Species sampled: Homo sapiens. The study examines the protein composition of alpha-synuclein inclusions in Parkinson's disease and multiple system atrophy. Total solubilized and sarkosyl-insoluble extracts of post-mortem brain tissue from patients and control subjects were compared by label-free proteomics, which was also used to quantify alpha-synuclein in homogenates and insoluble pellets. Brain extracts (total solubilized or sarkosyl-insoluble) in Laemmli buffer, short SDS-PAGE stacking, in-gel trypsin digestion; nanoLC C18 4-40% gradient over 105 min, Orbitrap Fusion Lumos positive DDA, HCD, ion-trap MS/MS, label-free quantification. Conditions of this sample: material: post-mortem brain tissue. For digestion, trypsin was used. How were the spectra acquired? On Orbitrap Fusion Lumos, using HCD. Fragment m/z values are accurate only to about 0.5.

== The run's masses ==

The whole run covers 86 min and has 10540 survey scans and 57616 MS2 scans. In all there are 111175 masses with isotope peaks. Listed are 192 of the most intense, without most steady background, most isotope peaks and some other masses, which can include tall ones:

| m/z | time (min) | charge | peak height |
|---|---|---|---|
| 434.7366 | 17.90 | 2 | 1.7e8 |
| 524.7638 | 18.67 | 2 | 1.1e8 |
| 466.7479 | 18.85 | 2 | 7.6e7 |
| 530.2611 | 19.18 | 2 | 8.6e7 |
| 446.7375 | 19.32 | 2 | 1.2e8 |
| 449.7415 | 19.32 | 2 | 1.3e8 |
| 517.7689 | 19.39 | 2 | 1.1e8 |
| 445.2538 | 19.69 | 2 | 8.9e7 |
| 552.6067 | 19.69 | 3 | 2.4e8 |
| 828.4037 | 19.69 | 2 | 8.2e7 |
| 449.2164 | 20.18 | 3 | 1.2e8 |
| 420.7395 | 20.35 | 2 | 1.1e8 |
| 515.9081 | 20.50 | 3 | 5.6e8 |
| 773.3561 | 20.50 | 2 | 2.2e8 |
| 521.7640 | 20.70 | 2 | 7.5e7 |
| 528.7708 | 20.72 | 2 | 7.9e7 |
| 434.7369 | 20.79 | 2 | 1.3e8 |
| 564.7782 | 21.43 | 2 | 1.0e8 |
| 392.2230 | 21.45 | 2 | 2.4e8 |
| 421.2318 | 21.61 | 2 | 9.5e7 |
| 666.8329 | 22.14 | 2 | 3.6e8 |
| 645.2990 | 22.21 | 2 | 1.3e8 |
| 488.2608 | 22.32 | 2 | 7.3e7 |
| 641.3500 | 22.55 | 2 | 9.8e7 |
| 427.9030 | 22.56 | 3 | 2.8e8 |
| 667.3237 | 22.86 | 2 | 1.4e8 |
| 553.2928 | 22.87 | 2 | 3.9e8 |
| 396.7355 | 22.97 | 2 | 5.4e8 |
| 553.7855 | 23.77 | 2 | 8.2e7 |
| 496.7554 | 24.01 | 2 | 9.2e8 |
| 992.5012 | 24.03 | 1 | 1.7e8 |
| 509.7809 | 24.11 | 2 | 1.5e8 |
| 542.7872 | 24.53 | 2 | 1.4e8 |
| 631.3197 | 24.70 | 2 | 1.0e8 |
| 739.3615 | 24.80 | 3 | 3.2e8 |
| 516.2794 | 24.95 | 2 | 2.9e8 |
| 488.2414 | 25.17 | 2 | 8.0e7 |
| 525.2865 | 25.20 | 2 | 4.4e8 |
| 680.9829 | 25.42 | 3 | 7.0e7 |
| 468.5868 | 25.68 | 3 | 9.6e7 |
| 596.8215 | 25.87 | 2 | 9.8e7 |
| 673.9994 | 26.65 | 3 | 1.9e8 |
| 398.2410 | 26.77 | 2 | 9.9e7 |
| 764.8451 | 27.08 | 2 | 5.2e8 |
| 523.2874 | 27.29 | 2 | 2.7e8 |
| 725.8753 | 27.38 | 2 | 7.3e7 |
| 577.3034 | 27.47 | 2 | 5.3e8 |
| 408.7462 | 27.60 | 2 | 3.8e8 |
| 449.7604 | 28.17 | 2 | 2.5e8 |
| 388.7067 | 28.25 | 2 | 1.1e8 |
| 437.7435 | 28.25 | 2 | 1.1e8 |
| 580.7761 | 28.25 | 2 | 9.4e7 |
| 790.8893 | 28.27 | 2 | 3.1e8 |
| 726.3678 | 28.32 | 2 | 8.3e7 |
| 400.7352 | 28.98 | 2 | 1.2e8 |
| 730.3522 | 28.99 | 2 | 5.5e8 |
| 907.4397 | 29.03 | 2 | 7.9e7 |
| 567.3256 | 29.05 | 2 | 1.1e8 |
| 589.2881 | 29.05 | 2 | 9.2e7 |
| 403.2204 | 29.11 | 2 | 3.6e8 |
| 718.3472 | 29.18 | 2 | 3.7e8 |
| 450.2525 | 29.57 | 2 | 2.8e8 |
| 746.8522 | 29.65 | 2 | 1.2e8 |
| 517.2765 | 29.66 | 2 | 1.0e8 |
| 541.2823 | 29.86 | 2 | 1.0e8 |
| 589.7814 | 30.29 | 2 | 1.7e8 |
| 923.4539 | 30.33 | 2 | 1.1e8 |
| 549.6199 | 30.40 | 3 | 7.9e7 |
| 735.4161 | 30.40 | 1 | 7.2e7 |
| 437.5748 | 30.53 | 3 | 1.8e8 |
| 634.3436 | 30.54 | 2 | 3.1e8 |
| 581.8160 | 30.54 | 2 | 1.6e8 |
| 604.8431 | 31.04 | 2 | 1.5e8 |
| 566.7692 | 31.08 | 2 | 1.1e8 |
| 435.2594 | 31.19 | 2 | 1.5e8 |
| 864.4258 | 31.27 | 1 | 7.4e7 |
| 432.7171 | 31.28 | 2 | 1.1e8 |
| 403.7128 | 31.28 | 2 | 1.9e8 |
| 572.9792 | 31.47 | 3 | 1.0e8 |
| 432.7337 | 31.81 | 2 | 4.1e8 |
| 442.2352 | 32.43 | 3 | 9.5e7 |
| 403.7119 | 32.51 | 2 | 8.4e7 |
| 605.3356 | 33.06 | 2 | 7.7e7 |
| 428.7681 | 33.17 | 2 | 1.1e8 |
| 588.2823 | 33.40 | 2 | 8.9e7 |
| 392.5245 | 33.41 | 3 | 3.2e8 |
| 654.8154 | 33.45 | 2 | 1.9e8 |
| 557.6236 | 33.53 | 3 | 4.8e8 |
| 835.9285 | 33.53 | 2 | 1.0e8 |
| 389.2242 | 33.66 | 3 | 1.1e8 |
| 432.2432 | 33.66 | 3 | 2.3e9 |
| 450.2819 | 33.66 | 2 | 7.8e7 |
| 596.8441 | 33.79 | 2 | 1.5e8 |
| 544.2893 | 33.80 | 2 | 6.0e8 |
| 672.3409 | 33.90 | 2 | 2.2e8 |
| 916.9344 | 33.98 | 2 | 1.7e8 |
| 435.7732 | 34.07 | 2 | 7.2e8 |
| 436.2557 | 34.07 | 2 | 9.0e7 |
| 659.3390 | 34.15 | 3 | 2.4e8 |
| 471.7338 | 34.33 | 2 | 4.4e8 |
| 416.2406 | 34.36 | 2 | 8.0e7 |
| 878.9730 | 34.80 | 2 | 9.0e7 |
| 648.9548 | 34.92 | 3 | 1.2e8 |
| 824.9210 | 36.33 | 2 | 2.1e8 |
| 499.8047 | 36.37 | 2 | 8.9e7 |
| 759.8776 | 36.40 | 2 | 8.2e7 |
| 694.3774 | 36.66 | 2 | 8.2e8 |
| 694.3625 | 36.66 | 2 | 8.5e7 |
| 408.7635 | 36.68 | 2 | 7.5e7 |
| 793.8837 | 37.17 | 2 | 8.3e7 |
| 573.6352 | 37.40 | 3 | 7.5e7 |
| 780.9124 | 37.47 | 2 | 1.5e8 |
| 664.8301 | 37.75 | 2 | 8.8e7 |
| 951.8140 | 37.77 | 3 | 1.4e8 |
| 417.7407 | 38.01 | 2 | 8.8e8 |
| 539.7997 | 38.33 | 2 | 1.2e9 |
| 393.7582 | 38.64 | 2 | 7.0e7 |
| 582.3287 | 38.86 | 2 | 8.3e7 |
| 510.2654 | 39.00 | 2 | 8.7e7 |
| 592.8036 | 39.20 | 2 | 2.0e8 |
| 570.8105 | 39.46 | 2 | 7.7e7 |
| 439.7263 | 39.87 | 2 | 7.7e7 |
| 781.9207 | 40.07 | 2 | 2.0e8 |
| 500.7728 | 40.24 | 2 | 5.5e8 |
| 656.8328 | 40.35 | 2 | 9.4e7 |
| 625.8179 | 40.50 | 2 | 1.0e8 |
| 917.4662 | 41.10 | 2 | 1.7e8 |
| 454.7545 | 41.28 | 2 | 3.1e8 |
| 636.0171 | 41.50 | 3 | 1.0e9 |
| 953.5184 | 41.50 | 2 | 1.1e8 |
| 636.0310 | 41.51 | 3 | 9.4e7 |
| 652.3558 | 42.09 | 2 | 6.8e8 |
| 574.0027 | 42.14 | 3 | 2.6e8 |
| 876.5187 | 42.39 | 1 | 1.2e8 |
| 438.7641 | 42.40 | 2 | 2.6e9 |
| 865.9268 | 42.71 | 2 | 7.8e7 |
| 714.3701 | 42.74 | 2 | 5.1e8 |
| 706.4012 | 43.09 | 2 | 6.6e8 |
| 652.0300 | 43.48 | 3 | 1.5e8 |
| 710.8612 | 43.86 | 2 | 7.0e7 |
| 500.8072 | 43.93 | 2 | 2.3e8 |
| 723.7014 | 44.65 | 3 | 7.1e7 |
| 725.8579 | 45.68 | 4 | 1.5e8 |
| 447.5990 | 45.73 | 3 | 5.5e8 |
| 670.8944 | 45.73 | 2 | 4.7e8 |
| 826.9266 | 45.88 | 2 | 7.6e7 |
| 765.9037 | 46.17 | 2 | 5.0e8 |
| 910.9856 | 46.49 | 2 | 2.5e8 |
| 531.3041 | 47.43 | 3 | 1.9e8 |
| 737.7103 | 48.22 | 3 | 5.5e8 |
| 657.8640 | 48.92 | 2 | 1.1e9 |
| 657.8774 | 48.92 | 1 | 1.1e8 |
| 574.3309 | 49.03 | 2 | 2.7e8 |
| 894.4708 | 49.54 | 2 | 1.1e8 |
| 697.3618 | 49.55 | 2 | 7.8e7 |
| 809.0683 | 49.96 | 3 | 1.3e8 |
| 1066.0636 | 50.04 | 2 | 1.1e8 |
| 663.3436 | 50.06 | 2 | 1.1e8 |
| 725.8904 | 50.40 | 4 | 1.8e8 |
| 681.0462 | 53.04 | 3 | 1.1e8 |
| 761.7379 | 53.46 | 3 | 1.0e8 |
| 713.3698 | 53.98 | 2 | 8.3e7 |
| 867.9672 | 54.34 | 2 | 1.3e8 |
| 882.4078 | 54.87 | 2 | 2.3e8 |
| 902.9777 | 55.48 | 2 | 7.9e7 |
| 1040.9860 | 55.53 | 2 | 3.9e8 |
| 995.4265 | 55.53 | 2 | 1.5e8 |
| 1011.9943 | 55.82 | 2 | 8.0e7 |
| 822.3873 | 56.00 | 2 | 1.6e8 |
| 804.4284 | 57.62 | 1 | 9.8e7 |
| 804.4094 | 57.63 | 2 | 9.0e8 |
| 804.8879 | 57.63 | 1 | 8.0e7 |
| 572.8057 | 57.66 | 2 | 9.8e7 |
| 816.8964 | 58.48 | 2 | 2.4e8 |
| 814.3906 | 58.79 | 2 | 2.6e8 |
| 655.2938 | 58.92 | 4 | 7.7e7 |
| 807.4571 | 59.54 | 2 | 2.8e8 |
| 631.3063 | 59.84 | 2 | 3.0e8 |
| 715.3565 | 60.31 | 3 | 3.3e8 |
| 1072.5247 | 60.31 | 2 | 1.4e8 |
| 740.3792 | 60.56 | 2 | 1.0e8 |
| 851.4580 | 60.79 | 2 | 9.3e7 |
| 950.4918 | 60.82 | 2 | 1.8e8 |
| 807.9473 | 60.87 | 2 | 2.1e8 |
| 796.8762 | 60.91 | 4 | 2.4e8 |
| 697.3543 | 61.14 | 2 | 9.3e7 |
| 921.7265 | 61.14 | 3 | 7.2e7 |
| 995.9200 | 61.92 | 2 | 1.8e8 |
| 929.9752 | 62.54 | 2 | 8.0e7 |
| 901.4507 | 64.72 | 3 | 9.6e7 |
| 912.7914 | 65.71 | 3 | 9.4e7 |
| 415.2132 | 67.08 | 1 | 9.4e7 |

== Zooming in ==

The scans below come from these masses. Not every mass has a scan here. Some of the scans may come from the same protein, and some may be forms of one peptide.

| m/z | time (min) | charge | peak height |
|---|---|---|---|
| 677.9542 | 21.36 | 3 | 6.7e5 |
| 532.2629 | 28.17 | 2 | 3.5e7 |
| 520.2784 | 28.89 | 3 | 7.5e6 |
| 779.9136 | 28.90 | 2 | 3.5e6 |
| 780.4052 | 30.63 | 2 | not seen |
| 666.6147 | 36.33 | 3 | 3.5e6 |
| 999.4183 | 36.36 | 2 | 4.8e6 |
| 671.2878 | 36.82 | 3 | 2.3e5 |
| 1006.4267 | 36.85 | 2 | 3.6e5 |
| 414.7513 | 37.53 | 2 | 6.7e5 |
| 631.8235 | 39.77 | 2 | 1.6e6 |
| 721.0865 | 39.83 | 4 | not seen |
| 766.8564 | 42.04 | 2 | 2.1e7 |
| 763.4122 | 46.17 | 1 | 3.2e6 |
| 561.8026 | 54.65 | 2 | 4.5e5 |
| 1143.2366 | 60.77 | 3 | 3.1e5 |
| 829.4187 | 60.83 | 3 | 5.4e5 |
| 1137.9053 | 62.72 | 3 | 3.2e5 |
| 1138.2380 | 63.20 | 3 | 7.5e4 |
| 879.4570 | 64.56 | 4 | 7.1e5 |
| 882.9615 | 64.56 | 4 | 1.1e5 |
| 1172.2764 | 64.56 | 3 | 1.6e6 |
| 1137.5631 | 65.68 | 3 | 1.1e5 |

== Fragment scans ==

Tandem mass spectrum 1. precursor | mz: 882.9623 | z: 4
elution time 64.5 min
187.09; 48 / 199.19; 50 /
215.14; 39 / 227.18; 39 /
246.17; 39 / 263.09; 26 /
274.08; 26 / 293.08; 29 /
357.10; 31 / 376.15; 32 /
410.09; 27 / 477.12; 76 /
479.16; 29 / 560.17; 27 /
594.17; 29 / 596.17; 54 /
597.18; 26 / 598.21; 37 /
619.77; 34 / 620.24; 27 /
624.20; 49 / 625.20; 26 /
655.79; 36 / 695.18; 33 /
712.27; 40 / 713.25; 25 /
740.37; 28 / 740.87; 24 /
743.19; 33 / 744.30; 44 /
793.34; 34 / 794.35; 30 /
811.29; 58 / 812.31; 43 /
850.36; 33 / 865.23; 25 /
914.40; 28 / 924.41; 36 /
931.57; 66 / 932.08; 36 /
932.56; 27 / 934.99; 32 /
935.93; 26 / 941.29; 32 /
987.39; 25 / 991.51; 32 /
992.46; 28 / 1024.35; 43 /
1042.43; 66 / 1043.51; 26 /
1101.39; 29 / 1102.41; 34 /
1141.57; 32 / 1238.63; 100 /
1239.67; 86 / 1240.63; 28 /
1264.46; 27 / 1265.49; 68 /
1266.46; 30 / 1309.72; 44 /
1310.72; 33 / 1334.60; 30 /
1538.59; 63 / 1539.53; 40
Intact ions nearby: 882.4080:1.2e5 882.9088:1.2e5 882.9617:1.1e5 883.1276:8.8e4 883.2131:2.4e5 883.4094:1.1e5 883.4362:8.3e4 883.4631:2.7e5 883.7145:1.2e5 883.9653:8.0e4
Peptide matches:
- DVFDFIPGSDQLNVISC[Propionamide]QGLAPSQGRPGLSLVK, likely, 70%
From: Collagen alpha-1(VI) chain (COL6A1, P12109), if the peptide is right
Marked peaks: 246.17: y2+, 1141.57: y11+, 1238.63: y12+, 1309.72: y13+, 740.37: y15++, 934.99: y18++, 991.51: y19++, 931.57: y27+++, 215.14: b2+, 477.12: b4+, 624.20: b5+, 1334.60: b12+, 1101.39: b20-H2O++, 187.09: a2+, 625.20: b5+ M+1, 1239.67: y12+ M+1, 1310.72: y13+ M+1

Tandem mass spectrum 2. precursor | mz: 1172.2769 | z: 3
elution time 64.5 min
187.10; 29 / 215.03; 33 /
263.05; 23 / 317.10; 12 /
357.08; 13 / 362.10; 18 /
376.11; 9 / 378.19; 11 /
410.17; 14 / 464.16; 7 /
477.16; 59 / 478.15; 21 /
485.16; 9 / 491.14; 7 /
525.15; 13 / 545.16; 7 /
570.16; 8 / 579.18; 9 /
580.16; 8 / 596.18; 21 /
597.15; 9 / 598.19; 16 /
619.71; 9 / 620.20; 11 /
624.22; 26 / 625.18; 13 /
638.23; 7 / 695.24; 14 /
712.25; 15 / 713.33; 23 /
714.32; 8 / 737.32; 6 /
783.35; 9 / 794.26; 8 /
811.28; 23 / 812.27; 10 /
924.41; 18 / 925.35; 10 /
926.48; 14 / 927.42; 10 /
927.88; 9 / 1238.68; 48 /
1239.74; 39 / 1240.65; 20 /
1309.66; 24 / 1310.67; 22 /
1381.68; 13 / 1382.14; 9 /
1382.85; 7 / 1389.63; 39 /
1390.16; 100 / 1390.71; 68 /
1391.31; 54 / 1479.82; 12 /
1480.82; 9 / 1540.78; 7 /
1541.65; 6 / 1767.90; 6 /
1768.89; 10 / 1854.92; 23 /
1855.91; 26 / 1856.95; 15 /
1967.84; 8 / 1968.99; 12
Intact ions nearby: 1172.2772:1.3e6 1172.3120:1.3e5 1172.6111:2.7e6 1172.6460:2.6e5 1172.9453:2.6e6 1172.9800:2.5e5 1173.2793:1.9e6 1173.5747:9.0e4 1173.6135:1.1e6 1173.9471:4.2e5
Peptide matches:
- DVFDFIPGSDQLNVISC[Carbamidomethyl]QGLAPSQGRPGLSLVK, probable, 90%
From: Collagen alpha-1(VI) chain (COL6A1, P12109)
Marked peaks: 713.33: y7+, 357.08: y7++, 926.48: y9+, 464.16: y9++, 1238.68: y12+, 1309.66: y13+, 1479.82: y15+, 1767.90: y17+, 1854.92: y18+, 927.88: y18++, 1967.84: y19+, 1390.16: y27++, 215.03: b2+, 362.10: b3+, 477.16: b4+, 624.22: b5+, 737.32: b6+, 187.10: a2+, 596.18: a5+, 478.15: b4+ M+1, 625.18: b5+ M+1, 714.32: y7+ M+1, 927.42: y9+ M+1, 1239.74: y12+ M+1, 1310.67: y13+ M+1, 1480.82: y15+ M+1, 1855.91: y18+ M+1

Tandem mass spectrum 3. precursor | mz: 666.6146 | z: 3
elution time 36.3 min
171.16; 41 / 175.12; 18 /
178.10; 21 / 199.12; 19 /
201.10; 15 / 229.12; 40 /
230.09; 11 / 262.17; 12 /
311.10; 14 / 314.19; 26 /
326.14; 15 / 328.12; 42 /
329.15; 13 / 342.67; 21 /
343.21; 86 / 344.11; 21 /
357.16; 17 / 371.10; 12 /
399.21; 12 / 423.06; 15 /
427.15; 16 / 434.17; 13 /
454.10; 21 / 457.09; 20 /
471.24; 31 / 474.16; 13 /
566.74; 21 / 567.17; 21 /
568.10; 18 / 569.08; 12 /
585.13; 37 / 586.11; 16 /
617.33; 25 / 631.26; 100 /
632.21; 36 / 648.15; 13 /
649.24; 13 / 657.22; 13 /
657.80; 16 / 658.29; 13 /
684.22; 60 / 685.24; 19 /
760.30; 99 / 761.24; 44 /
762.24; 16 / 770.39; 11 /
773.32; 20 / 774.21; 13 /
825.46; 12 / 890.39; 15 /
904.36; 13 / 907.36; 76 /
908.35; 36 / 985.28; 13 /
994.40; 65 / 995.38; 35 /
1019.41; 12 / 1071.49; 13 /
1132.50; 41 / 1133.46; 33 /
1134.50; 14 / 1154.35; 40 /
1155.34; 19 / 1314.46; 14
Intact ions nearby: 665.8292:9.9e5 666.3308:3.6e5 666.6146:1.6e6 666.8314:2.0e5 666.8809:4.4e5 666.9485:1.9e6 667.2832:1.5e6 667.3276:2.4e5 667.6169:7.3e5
Peptide matches:
- NNVEQVC[Carbamidomethyl]C[Carbamidomethyl]SFEC[Carbamidomethyl]QPAR, confident, 99%
From: Collagen alpha-1(VI) chain (COL6A1, P12109)
Marked peaks: 175.12: y1+, 343.21: y3+, 471.24: y4+, 631.26: y5+, 760.30: y6+, 907.36: y7+, 994.40: y8+, 1154.35: y9+, 1314.46: y10+, 657.80: y10++, 328.12: b3+, 457.09: b4+, 585.13: b5+, 326.14: y3-NH3+, 890.39: y7-NH3+, 311.10: b3-NH3+, 567.17: b5-H2O+, 201.10: a2+, 684.22: b11++ or b6+, 586.11: b5+ M+1, 632.21: y5+ M+1, 761.24: y6+ M+1, 908.35: y7+ M+1, 995.38: y8+ M+1, 1155.34: y9+ M+1

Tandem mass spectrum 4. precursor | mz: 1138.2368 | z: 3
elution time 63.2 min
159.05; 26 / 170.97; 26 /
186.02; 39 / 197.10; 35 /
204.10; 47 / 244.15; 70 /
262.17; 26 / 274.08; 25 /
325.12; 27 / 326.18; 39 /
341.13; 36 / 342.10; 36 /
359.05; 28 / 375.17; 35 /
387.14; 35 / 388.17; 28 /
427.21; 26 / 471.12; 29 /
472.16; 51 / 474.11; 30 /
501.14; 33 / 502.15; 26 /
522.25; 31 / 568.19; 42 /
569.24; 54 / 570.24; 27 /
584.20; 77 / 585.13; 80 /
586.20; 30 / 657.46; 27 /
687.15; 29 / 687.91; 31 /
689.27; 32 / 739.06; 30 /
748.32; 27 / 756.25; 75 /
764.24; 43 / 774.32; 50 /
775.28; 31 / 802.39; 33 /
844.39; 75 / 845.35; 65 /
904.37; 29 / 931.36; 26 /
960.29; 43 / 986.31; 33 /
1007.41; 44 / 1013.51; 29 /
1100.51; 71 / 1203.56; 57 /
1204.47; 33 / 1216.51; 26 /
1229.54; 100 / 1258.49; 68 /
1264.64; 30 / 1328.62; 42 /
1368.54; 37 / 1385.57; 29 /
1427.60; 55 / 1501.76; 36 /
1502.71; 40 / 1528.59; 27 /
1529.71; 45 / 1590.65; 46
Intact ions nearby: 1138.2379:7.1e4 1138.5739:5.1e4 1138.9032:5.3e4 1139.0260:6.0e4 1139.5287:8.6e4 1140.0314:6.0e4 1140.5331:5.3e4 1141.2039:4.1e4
Peptide matches:
- QQLQSPFEGQEIPMTGIPVQPVYPYPQDPK as its M+1 isotope, unlikely, 35%
- Q[Deamidated]QLQSPFEGQEIPMTGIPVQPVYPYPQDPK, unlikely, 30%
- QQ[Deamidated]LQSPFEGQEIPMTGIPVQPVYPYPQDPK, unlikely, 10%
- QQLQ[Deamidated]SPFEGQEIPMTGIPVQPVYPYPQDPK, unlikely, 10%
From: Protein shisa-4 (SHISA4, Q96DD7)
Marked peaks (first sequence): 244.15: y2+, 359.05: y3+, 584.20: y5+, 844.39: y7+, 1007.41: y8+, 1203.56: y10+, 585.13: b5+, 1385.57: b12+, 568.19: b5-NH3+, 342.10: a3+ or y3-NH3+, 586.20: b5+ M+1, 1204.47: y10+ M+1

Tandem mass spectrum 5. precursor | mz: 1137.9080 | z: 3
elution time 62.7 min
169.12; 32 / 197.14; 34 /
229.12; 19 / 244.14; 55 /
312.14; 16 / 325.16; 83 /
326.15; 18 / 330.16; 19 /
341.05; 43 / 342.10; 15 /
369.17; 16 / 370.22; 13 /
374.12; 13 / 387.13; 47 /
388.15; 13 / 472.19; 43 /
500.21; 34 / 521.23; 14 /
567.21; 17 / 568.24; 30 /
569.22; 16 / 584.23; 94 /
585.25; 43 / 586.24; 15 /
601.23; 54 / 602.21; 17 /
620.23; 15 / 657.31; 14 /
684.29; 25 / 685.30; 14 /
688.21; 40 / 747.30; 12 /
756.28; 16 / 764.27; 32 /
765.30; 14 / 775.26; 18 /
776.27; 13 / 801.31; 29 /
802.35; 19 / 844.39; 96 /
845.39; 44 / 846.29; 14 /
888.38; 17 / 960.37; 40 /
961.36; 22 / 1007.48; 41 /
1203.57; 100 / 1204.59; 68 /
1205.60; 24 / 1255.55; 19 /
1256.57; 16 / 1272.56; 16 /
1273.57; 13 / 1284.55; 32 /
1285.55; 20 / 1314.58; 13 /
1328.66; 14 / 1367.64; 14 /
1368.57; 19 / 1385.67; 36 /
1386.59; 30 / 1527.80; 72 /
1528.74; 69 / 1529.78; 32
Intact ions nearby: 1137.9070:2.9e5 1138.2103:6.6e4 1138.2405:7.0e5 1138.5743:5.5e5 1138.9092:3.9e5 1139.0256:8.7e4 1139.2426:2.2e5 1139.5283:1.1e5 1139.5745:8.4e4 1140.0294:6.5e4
Peptide matches:
- QQLQSPFEGQEIPMTGIPVQPVYPYPQDPK, probable, 90%
From: Protein shisa-4 (SHISA4, Q96DD7)
Marked peaks: 244.14: y2+, 584.23: y5+, 747.30: y6+, 374.12: y6++, 844.39: y7+, 1007.48: y8+, 1203.57: y10+, 1527.80: y13+, 764.27: y13++, 1272.56: b11+, 1385.67: b12+, 1284.55: b23++, 1314.58: y11-NH3+, 568.24: b5-NH3+, 1255.55: b11-NH3+, 1367.64: b12-H2O+, 1368.57: b12-NH3+, 229.12: a2+, 567.21: y5-NH3+ or b5-H2O+, 845.39: y7+ M+1, 1204.59: y10+ M+1, 1256.57: b11-NH3+ M+1, 1273.57: b11+ M+1, 1386.59: b12+ M+1, 1528.74: y13+ M+1

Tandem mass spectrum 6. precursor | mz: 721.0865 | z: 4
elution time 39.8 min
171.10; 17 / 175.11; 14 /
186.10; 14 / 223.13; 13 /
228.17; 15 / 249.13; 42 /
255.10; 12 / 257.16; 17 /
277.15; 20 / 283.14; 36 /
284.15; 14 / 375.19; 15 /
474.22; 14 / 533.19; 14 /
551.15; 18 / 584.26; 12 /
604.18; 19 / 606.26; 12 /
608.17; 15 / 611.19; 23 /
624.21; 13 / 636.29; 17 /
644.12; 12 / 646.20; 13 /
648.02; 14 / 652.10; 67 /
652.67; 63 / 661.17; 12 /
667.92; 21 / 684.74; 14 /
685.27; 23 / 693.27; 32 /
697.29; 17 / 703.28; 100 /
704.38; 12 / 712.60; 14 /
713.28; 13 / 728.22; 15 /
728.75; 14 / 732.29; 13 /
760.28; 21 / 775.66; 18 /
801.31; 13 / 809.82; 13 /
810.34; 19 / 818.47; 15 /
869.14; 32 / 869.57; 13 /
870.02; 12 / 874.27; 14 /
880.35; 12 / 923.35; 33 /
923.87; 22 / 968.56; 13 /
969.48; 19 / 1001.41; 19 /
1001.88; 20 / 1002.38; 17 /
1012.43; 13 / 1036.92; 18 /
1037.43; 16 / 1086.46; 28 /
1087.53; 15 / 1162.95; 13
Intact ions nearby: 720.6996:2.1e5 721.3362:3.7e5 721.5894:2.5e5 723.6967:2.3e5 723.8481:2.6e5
Peptide matches:
- FEPGQSYAGVVQYSHSQM[Oxidation]Q[Deamidated]EHVSLR, likely, 65%
- FEPGQSYAGVVQYSHSQ[Deamidated]M[Oxidation]QEHVSLR, unlikely, 15%
- FEPGQSYAGVVQYSH[Oxidation]SQMQ[Deamidated]EHVSLR, unlikely, 10%
These differ only in where the modification sits.
From: Collagen alpha-1(VI) chain (COL6A1, P12109)
Marked peaks (first sequence): 175.11: y1+, 375.19: y3+, 474.22: y4+, 611.19: y5+, 728.22: y12++, 810.34: y13++, 874.27: y14++, 923.35: y15++, 1001.88: y17++, 1036.92: y18++, 277.15: b2+, 646.20: b6+, 880.35: b8+, 249.13: a2+, 869.57: b16++ or y7+

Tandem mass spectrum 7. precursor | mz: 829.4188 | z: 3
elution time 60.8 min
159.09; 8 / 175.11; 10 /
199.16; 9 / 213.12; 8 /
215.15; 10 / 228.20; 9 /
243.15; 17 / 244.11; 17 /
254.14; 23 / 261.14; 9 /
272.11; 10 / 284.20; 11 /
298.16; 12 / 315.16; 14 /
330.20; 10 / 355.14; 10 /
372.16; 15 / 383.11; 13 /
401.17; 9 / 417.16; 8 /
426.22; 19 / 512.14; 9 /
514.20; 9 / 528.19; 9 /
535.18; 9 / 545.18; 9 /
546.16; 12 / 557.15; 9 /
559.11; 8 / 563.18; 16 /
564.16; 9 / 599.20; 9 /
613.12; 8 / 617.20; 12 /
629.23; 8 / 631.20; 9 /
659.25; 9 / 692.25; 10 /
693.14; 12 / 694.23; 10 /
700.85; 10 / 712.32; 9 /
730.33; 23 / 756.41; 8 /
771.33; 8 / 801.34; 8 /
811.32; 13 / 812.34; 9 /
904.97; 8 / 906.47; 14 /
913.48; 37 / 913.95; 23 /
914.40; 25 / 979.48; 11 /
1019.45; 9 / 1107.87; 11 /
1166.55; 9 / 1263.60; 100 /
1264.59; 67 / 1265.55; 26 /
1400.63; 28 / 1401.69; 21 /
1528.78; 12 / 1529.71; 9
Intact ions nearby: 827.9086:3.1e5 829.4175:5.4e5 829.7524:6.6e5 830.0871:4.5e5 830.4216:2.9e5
Peptide matches:
- GTLEEMPTVQHPFLNVFELER, confident, 99%
From: Dual specificity protein phosphatase 26 (DUSP26, Q9BV47)
Marked peaks: 175.11: y1+, 417.16: y3+, 546.16: y4+, 693.14: y5+, 906.47: y7+, 1019.45: y8+, 1166.55: y9+, 1263.60: y10+, 1400.63: y11+, 700.85: y11++, 1528.78: y12+, 913.48: y15++, 979.48: y16++, 1107.87: y18++, 159.09: b2+, 272.11: b3+, 401.17: b4+, 528.19: y4-H2O+, 254.14: b3-H2O+, 383.11: b4-H2O+, 512.14: b5-H2O+, 1264.59: y10+ M+1, 1401.69: y11+ M+1, 1529.71: y12+ M+1

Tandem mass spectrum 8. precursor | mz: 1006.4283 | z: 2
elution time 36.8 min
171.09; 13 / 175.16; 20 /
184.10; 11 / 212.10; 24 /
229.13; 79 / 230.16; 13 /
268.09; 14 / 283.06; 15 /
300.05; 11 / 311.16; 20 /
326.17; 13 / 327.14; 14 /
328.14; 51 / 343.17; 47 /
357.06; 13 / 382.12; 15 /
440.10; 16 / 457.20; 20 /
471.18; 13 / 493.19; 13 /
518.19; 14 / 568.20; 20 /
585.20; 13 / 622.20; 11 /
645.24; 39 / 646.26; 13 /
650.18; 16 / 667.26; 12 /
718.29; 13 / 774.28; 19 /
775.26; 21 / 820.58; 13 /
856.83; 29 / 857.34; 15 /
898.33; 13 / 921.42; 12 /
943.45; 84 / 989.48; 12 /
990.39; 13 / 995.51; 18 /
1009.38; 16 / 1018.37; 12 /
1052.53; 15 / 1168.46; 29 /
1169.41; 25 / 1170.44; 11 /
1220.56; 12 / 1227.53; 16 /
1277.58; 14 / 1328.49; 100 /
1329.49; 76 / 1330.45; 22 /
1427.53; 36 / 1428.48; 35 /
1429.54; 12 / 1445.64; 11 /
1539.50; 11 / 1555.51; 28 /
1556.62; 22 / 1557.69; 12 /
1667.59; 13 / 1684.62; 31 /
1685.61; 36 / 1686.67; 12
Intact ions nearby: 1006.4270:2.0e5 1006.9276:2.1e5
Against scan 3, the neutral mass is about 14.02 Da heavier. Recurring here: that scan's b3+, b4+, b5+, y1+, y3+ and y4+. Shifted by that mass: scan 3's y5+ to 645.24, y6+ to 774.28, y7+ to 921.42, y9+ to 1168.46, y10+ to 1328.49.
Peptide matches:
- NNVEQVC[Carbamidomethyl]C[Carbamidomethyl]SFEC[Propionamide]QPAR, probable, 90%
From: Collagen alpha-1(VI) chain (COL6A1, P12109)
Marked peaks: 175.16: y1+, 343.17: y3+, 471.18: y4+, 645.24: y5+, 774.28: y6+, 921.42: y7+, 1168.46: y9+, 1328.49: y10+, 1427.53: y11+, 1555.51: y12+, 1684.62: y13+, 229.13: b2+, 328.14: b3+, 457.20: b4+, 585.20: b5+, 326.17: y3-NH3+, 990.39: y8-H2O+, 1667.59: y13-NH3+, 212.10: b2-NH3+, 311.16: b3-NH3+, 440.10: b4-NH3+, 568.20: b5-NH3+, 667.26: b6-NH3+, 300.05: a3+, 646.26: y5+ M+1, 1169.41: y9+ M+1, 1329.49: y10+ M+1, 1428.48: y11+ M+1, 1556.62: y12+ M+1, 1685.61: y13+ M+1

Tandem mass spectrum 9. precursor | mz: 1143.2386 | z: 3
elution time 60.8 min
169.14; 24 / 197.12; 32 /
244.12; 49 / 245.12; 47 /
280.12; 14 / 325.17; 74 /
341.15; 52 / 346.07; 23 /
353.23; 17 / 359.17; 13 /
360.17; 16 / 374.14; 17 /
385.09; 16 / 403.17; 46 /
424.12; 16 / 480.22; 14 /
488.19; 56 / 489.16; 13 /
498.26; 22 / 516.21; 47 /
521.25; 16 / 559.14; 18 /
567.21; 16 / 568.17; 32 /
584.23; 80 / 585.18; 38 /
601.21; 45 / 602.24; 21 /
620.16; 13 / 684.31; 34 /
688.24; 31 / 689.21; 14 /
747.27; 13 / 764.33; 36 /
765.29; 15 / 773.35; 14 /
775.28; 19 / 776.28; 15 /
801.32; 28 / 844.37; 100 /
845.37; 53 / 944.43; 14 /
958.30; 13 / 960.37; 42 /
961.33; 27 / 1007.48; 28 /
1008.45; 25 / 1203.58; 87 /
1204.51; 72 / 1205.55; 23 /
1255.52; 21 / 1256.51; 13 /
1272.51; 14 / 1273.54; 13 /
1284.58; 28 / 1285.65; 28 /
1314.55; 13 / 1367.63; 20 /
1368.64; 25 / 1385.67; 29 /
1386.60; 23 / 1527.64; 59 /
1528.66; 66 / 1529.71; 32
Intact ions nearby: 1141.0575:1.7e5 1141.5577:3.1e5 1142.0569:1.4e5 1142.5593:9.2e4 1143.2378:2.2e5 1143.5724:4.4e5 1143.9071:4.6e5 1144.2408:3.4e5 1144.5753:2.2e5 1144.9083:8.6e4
Compared with scan 5, the neutral mass is about 15.99 Da heavier. The peaks in common include that scan's y5+, y6+, y6++, y7+, y8+, y10+, y13+ and y13++.
Peptide matches:
- QQLQSPFEGQEIPM[Oxidation]TGIPVQPVYPYPQDPK, probable, 90%
From: Protein shisa-4 (SHISA4, Q96DD7)
Marked peaks: 244.12: y2+, 359.17: y3+, 584.23: y5+, 747.27: y6+, 374.14: y6++, 844.37: y7+, 1007.48: y8+, 1203.58: y10+, 1527.64: y13+, 764.33: y13++, 498.26: b4+, 958.30: b8+, 1272.51: b11+, 1385.67: b12+, 341.15: y3-H2O+, 1314.55: y11-NH3+, 353.23: b3-NH3+, 480.22: b4-H2O+, 1255.52: b11-NH3+, 1367.63: b12-H2O+, 1368.64: b12-NH3+, 567.21: b5-H2O+ or y5-NH3+, 845.37: y7+ M+1, 1204.51: y10+ M+1, 1256.51: b11-NH3+ M+1, 1273.54: b11+ M+1, 1386.60: b12+ M+1, 1528.66: y13+ M+1

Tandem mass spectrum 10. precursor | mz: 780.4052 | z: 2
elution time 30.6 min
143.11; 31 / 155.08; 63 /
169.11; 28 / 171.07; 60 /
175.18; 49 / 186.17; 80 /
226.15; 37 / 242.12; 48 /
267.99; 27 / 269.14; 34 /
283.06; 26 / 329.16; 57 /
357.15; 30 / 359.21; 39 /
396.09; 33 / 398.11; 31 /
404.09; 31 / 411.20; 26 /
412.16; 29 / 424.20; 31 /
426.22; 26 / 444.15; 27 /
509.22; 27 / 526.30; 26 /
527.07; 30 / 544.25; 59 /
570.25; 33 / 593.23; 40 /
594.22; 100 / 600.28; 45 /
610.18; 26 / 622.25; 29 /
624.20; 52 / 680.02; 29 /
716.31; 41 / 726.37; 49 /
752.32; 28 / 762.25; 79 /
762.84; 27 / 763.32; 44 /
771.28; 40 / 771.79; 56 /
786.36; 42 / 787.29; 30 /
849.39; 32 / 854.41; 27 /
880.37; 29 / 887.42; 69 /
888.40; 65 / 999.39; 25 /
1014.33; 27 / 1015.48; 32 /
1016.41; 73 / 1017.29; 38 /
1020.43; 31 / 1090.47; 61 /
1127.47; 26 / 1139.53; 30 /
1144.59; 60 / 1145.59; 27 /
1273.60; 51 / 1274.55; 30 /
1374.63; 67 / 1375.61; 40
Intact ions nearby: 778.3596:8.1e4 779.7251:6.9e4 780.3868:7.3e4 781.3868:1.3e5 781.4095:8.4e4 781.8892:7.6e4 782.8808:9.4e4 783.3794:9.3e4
Peptide matches:
- GKTEQQ[Deamidated]TADQLLAR, possible, 60%
- GKTEQQTADQ[Deamidated]LLAR, unlikely, 20%
These differ only in where the modification sits.
From: Laminin subunit gamma-1 (LAMC1, P11047), if the peptide is right
Marked peaks (first sequence): 175.18: y1+, 359.21: y3+, 600.28: y5+, 786.36: y7+, 887.42: y8+, 444.15: y8++, 1016.41: y9+, 509.22: y9++, 1144.59: y10+, 1273.60: y11+, 1374.63: y12+, 752.32: y13++, 186.17: b2+, 544.25: b5+, 999.39: y9-NH3+, 1127.47: y10-NH3+, 169.11: b2-NH3+, 269.14: b3-H2O+, 398.11: b4-H2O+, 526.30: b5-H2O+, 527.07: b5-NH3+, 771.28: precursor-H2O++, 1017.29: y9+ M+1, 1145.59: y10+ M+1, 1274.55: y11+ M+1, 1375.61: y12+ M+1

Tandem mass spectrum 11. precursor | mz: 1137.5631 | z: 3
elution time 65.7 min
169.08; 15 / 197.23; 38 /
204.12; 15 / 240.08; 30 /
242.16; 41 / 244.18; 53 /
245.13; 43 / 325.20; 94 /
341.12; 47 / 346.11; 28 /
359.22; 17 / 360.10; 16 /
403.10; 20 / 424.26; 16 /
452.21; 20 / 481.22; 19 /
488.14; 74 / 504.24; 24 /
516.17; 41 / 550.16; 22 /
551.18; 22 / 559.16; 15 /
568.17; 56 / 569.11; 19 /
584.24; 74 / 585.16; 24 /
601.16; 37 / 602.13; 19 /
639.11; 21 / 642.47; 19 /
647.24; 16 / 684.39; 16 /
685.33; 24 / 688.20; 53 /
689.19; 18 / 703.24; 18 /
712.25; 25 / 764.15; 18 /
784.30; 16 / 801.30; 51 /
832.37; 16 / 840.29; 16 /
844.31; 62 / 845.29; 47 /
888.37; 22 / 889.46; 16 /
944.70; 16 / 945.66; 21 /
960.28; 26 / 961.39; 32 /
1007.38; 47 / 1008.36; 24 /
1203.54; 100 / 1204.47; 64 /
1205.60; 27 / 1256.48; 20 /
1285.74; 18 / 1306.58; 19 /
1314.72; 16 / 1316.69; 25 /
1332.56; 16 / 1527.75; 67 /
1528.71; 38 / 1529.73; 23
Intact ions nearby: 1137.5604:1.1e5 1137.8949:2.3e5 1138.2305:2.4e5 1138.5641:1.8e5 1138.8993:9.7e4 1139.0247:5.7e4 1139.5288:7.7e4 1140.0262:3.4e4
Relative to scan 9, the neutral mass is about 17.03 Da lighter. The peaks in common include scan 9's y2+, y3+, y5+, y7+, y8+, y10+ and y13+. Moved by the same mass: scan 9's b4+ to 481.22.
Peptide matches:
- [Gln->pyro-Glu]-QQLQSPFEGQEIPM[Oxidation]TGIPVQPVYPYPQDPK, probable, 90%
From: Protein shisa-4 (SHISA4, Q96DD7)
Marked peaks: 244.18: y2+, 359.22: y3+, 584.24: y5+, 844.31: y7+, 1007.38: y8+, 504.24: y8++, 1203.54: y10+, 1527.75: y13+, 240.08: b2+, 481.22: b4+, 568.17: b5+, 1332.56: b24++, 341.12: y3-H2O+, 550.16: b5-H2O+, 551.18: b5-NH3+, 647.24: b6-H2O+, 325.20: a3+, 784.30: a7+, 569.11: b5+ M+1, 585.16: y5+ M+1, 1008.36: y8+ M+1, 1204.47: y10+ M+1, 1528.71: y13+ M+1

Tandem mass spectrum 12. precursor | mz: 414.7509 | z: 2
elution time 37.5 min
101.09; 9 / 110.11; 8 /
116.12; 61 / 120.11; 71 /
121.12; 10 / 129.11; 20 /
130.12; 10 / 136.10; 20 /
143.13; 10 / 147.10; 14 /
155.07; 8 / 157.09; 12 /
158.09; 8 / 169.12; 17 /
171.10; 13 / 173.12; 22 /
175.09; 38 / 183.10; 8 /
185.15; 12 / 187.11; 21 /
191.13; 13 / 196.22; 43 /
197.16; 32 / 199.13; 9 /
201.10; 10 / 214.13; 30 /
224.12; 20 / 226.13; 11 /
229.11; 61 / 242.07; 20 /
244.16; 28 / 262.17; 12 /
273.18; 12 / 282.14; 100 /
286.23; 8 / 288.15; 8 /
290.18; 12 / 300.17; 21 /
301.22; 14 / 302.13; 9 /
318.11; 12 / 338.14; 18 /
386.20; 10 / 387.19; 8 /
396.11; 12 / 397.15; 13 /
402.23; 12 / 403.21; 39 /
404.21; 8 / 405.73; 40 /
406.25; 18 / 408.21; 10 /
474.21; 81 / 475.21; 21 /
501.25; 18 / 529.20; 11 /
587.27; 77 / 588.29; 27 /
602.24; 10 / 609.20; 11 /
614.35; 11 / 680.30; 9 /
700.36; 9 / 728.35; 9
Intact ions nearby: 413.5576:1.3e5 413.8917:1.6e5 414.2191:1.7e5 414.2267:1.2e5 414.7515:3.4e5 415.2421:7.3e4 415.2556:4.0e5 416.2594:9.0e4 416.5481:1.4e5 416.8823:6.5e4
Peptide matches:
- QLLALDR, confident, 99%
From: Dual specificity protein phosphatase 26 (DUSP26, Q9BV47)
Marked peaks: 175.09: y1+, 290.18: y2+, 403.21: y3+, 474.21: y4+, 587.27: y5+, 700.36: y6+, 242.07: b2+, 157.09: y1-H2O+, 386.20: y3-NH3+, 224.12: b2-H2O+, 338.14: b3-NH3+, 408.21: b4-H2O+, 101.09: a1+, 214.13: a2+, 405.73: precursor-H2O++, 404.21: y3+ M+1, 475.21: y4+ M+1, 588.29: y5+ M+1

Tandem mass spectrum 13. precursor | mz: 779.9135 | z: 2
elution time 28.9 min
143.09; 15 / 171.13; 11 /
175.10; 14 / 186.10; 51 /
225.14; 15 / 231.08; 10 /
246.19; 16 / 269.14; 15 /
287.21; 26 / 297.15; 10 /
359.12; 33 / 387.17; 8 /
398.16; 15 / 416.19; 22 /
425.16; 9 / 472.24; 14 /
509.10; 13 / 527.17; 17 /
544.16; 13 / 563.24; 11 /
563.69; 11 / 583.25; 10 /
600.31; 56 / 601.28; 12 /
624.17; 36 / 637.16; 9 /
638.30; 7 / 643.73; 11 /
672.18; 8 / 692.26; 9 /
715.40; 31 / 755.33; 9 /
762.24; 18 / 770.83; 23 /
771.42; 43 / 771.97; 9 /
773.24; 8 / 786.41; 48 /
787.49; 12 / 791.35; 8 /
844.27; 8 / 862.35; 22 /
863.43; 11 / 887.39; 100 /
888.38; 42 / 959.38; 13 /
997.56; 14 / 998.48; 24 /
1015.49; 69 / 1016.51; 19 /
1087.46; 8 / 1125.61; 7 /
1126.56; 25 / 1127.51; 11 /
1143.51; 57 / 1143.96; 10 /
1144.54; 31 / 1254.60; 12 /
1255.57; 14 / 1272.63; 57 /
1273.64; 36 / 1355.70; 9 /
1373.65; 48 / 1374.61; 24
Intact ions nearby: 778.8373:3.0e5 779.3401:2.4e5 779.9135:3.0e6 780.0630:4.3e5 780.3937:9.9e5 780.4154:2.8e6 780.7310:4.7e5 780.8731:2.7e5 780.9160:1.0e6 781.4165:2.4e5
Peptide matches:
- GKTEQQTADQLLAR, confident, 99%
From: Laminin subunit gamma-1 (LAMC1, P11047)
Marked peaks: 175.10: y1+, 246.19: y2+, 359.12: y3+, 472.24: y4+, 600.31: y5+, 715.40: y6+, 786.41: y7+, 887.39: y8+, 1015.49: y9+, 1143.51: y10+, 1272.63: y11+, 1373.65: y12+, 186.10: b2+, 287.21: b3+, 416.19: b4+, 544.16: b5+, 672.18: b6+, 773.24: b7+, 387.17: b7++, 844.27: b8+, 959.38: b9+, 1087.46: b10+, 583.25: y5-NH3+, 998.48: y9-NH3+, 1125.61: y10-H2O+, 1126.56: y10-NH3+, 1254.60: y11-H2O+, 1255.57: y11-NH3+, 1355.70: y12-H2O+, 269.14: b3-H2O+, 398.16: b4-H2O+, 527.17: b5-NH3+, 755.33: b7-H2O+, 770.83: precursor-H2O++, 601.28: y5+ M+1, 787.49: y7+ M+1, 888.38: y8+ M+1, 1016.51: y9+ M+1, 1127.51: y10-NH3+ M+1, 1273.64: y11+ M+1, 1374.61: y12+ M+1

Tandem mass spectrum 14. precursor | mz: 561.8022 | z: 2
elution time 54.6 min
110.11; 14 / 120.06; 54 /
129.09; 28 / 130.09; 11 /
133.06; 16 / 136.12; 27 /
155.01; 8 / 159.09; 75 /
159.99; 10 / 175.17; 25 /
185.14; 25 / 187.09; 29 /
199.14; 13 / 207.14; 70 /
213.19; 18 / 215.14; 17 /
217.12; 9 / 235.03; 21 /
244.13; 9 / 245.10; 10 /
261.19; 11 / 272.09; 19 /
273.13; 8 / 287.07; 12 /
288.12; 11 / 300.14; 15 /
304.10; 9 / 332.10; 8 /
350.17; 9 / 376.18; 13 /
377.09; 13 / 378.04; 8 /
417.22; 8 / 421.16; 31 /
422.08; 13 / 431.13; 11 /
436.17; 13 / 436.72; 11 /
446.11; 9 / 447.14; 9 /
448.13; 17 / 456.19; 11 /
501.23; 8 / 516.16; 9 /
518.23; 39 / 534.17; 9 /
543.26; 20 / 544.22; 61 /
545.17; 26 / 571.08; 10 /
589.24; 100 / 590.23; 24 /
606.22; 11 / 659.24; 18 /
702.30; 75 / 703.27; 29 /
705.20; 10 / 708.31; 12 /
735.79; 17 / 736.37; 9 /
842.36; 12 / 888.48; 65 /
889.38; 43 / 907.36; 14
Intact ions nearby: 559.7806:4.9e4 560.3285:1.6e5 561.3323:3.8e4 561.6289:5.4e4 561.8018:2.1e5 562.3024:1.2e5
Peptide matches: unassigned

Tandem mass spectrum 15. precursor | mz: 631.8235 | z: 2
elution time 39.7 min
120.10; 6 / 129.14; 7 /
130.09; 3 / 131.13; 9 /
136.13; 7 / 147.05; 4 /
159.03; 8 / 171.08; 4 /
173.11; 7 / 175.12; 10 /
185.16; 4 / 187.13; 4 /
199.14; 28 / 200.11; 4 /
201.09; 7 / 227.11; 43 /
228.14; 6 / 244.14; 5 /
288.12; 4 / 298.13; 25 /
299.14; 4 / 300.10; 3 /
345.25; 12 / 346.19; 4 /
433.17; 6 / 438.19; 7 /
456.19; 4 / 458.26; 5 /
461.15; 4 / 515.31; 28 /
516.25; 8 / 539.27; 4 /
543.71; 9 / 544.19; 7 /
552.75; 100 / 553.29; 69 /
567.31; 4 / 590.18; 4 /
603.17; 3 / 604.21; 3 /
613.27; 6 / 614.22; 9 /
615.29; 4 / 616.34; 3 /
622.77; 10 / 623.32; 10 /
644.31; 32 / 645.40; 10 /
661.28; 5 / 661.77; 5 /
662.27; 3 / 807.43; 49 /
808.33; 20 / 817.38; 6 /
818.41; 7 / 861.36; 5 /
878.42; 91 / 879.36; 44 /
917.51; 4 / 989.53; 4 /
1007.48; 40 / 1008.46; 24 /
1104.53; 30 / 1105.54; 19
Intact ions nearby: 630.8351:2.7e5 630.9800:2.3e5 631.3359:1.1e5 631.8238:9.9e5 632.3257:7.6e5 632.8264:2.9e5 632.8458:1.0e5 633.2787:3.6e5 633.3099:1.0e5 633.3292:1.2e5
Peptide matches:
- GTPEAYEGLGIR, confident, 99%
From: Dual specificity protein phosphatase 26 (DUSP26, Q9BV47)
Marked peaks: 175.12: y1+, 288.12: y2+, 345.25: y3+, 458.26: y4+, 515.31: y5+, 644.31: y6+, 807.43: y7+, 878.42: y8+, 1007.48: y9+, 1104.53: y10+, 552.75: y10++, 159.03: b2+, 456.19: b5+, 861.36: y8-NH3+, 989.53: y9-H2O+, 543.71: y10-H2O++, 438.19: b5-H2O+, 131.13: a2+, 622.77: precursor-H2O++, 136.13: imm. Y, 516.25: y5+ M+1, 645.40: y6+ M+1, 808.33: y7+ M+1, 879.36: y8+ M+1, 1008.46: y9+ M+1, 1105.54: y10+ M+1

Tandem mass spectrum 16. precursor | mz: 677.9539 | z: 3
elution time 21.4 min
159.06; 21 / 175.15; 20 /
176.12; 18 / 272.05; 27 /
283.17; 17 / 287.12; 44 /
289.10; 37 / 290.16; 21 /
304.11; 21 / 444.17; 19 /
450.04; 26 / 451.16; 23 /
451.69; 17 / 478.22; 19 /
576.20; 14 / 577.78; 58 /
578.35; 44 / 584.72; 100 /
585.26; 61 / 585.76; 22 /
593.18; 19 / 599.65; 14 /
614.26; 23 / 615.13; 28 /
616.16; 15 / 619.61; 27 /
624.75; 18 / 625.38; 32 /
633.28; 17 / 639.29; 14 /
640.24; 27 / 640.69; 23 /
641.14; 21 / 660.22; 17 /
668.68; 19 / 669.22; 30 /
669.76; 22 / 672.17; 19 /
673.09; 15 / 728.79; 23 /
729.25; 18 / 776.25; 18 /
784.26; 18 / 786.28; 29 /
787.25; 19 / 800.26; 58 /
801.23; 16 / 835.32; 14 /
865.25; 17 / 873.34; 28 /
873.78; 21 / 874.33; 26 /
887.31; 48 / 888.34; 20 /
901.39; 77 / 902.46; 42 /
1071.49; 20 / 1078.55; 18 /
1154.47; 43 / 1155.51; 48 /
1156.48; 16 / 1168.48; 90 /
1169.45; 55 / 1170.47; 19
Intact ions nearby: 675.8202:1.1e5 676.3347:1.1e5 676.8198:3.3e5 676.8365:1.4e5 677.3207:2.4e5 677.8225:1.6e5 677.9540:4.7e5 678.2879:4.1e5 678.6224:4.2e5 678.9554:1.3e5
Peptide matches:
- TGQC[Carbamidomethyl]EC[Carbamidomethyl]QPGITGQHC[Propionamide]ER, probable, 90%
From: Laminin subunit gamma-1 (LAMC1, P11047)
Marked peaks: 175.15: y1+, 304.11: y2+, 478.22: y3+, 615.13: y4+, 800.26: y6+, 901.39: y7+, 1071.49: y9+, 1168.48: y10+, 584.72: y10++, 728.79: y12++, 873.34: y14++, 625.38: y15+++, 159.06: b2+, 287.12: b3+, 576.20: b5+, 672.17: precursor-H2O+++, 801.23: y6+ M+1, 902.46: y7+ M+1, 1169.45: y10+ M+1

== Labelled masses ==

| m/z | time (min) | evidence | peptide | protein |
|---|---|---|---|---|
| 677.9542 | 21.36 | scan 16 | TGQC[Carbamidomethyl]EC[Carbamidomethyl]QPGITGQHC[Propionamide]ER | LAMC1 |
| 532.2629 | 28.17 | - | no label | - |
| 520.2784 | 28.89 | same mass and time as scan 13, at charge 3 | GKTEQQTADQLLAR | LAMC1 |
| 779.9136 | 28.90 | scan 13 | GKTEQQTADQLLAR | LAMC1 |
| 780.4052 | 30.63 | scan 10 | GKTEQQ[Deamidated]TADQLLAR (uncertain) | LAMC1, if the peptide is right |
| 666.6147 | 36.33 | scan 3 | NNVEQVC[Carbamidomethyl]C[Carbamidomethyl]SFEC[Carbamidomethyl]QPAR | COL6A1 |
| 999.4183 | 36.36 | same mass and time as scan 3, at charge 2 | NNVEQVC[Carbamidomethyl]C[Carbamidomethyl]SFEC[Carbamidomethyl]QPAR | COL6A1 |
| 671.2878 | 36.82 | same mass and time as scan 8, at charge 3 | NNVEQVC[Carbamidomethyl]C[Carbamidomethyl]SFEC[Propionamide]QPAR | COL6A1 |
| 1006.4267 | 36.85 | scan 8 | NNVEQVC[Carbamidomethyl]C[Carbamidomethyl]SFEC[Propionamide]QPAR | COL6A1 |
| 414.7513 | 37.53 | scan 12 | QLLALDR | DUSP26 |
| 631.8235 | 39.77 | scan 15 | GTPEAYEGLGIR | DUSP26 |
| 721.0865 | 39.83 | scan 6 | FEPGQSYAGVVQYSHSQM[Oxidation]Q[Deamidated]EHVSLR (site uncertain) | COL6A1 |
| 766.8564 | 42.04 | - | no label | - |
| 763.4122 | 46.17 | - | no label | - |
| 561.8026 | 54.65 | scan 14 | no label | - |
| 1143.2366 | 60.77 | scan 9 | QQLQSPFEGQEIPM[Oxidation]TGIPVQPVYPYPQDPK | SHISA4 |
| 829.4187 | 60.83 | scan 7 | GTLEEMPTVQHPFLNVFELER | DUSP26 |
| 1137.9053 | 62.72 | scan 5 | QQLQSPFEGQEIPMTGIPVQPVYPYPQDPK | SHISA4 |
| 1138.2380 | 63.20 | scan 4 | QQLQSPFEGQEIPMTGIPVQPVYPYPQDPK as its M+1 isotope (modification uncertain) | SHISA4 |
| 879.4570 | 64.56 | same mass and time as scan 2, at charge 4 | DVFDFIPGSDQLNVISC[Carbamidomethyl]QGLAPSQGRPGLSLVK | COL6A1 |
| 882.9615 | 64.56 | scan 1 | DVFDFIPGSDQLNVISC[Propionamide]QGLAPSQGRPGLSLVK (uncertain) | COL6A1, if the peptide is right |
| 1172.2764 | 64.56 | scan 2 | DVFDFIPGSDQLNVISC[Carbamidomethyl]QGLAPSQGRPGLSLVK | COL6A1 |
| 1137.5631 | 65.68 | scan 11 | [Gln->pyro-Glu]-QQLQSPFEGQEIPM[Oxidation]TGIPVQPVYPYPQDPK | SHISA4 |

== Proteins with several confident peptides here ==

- Scans 2, 3, 6 and 8: 3 peptides of Collagen alpha-1(VI) chain (COL6A1, P12109). These scans cover residues 241-256, 653-677 and 758-790 of its 1028 residues. Scan 1 may belong here too.
- Scans 7, 12 and 15: 3 peptides of Dual specificity protein phosphatase 26 (DUSP26, Q9BV47). These scans cover residues 30-50, 101-112 and 197-203 of its 211 residues.
- Scans 13 and 16: 2 peptides of Laminin subunit gamma-1 (LAMC1, P11047). These scans cover residues 951-967 and 1328-1341 of its 1609 residues. Scan 10 may belong here too.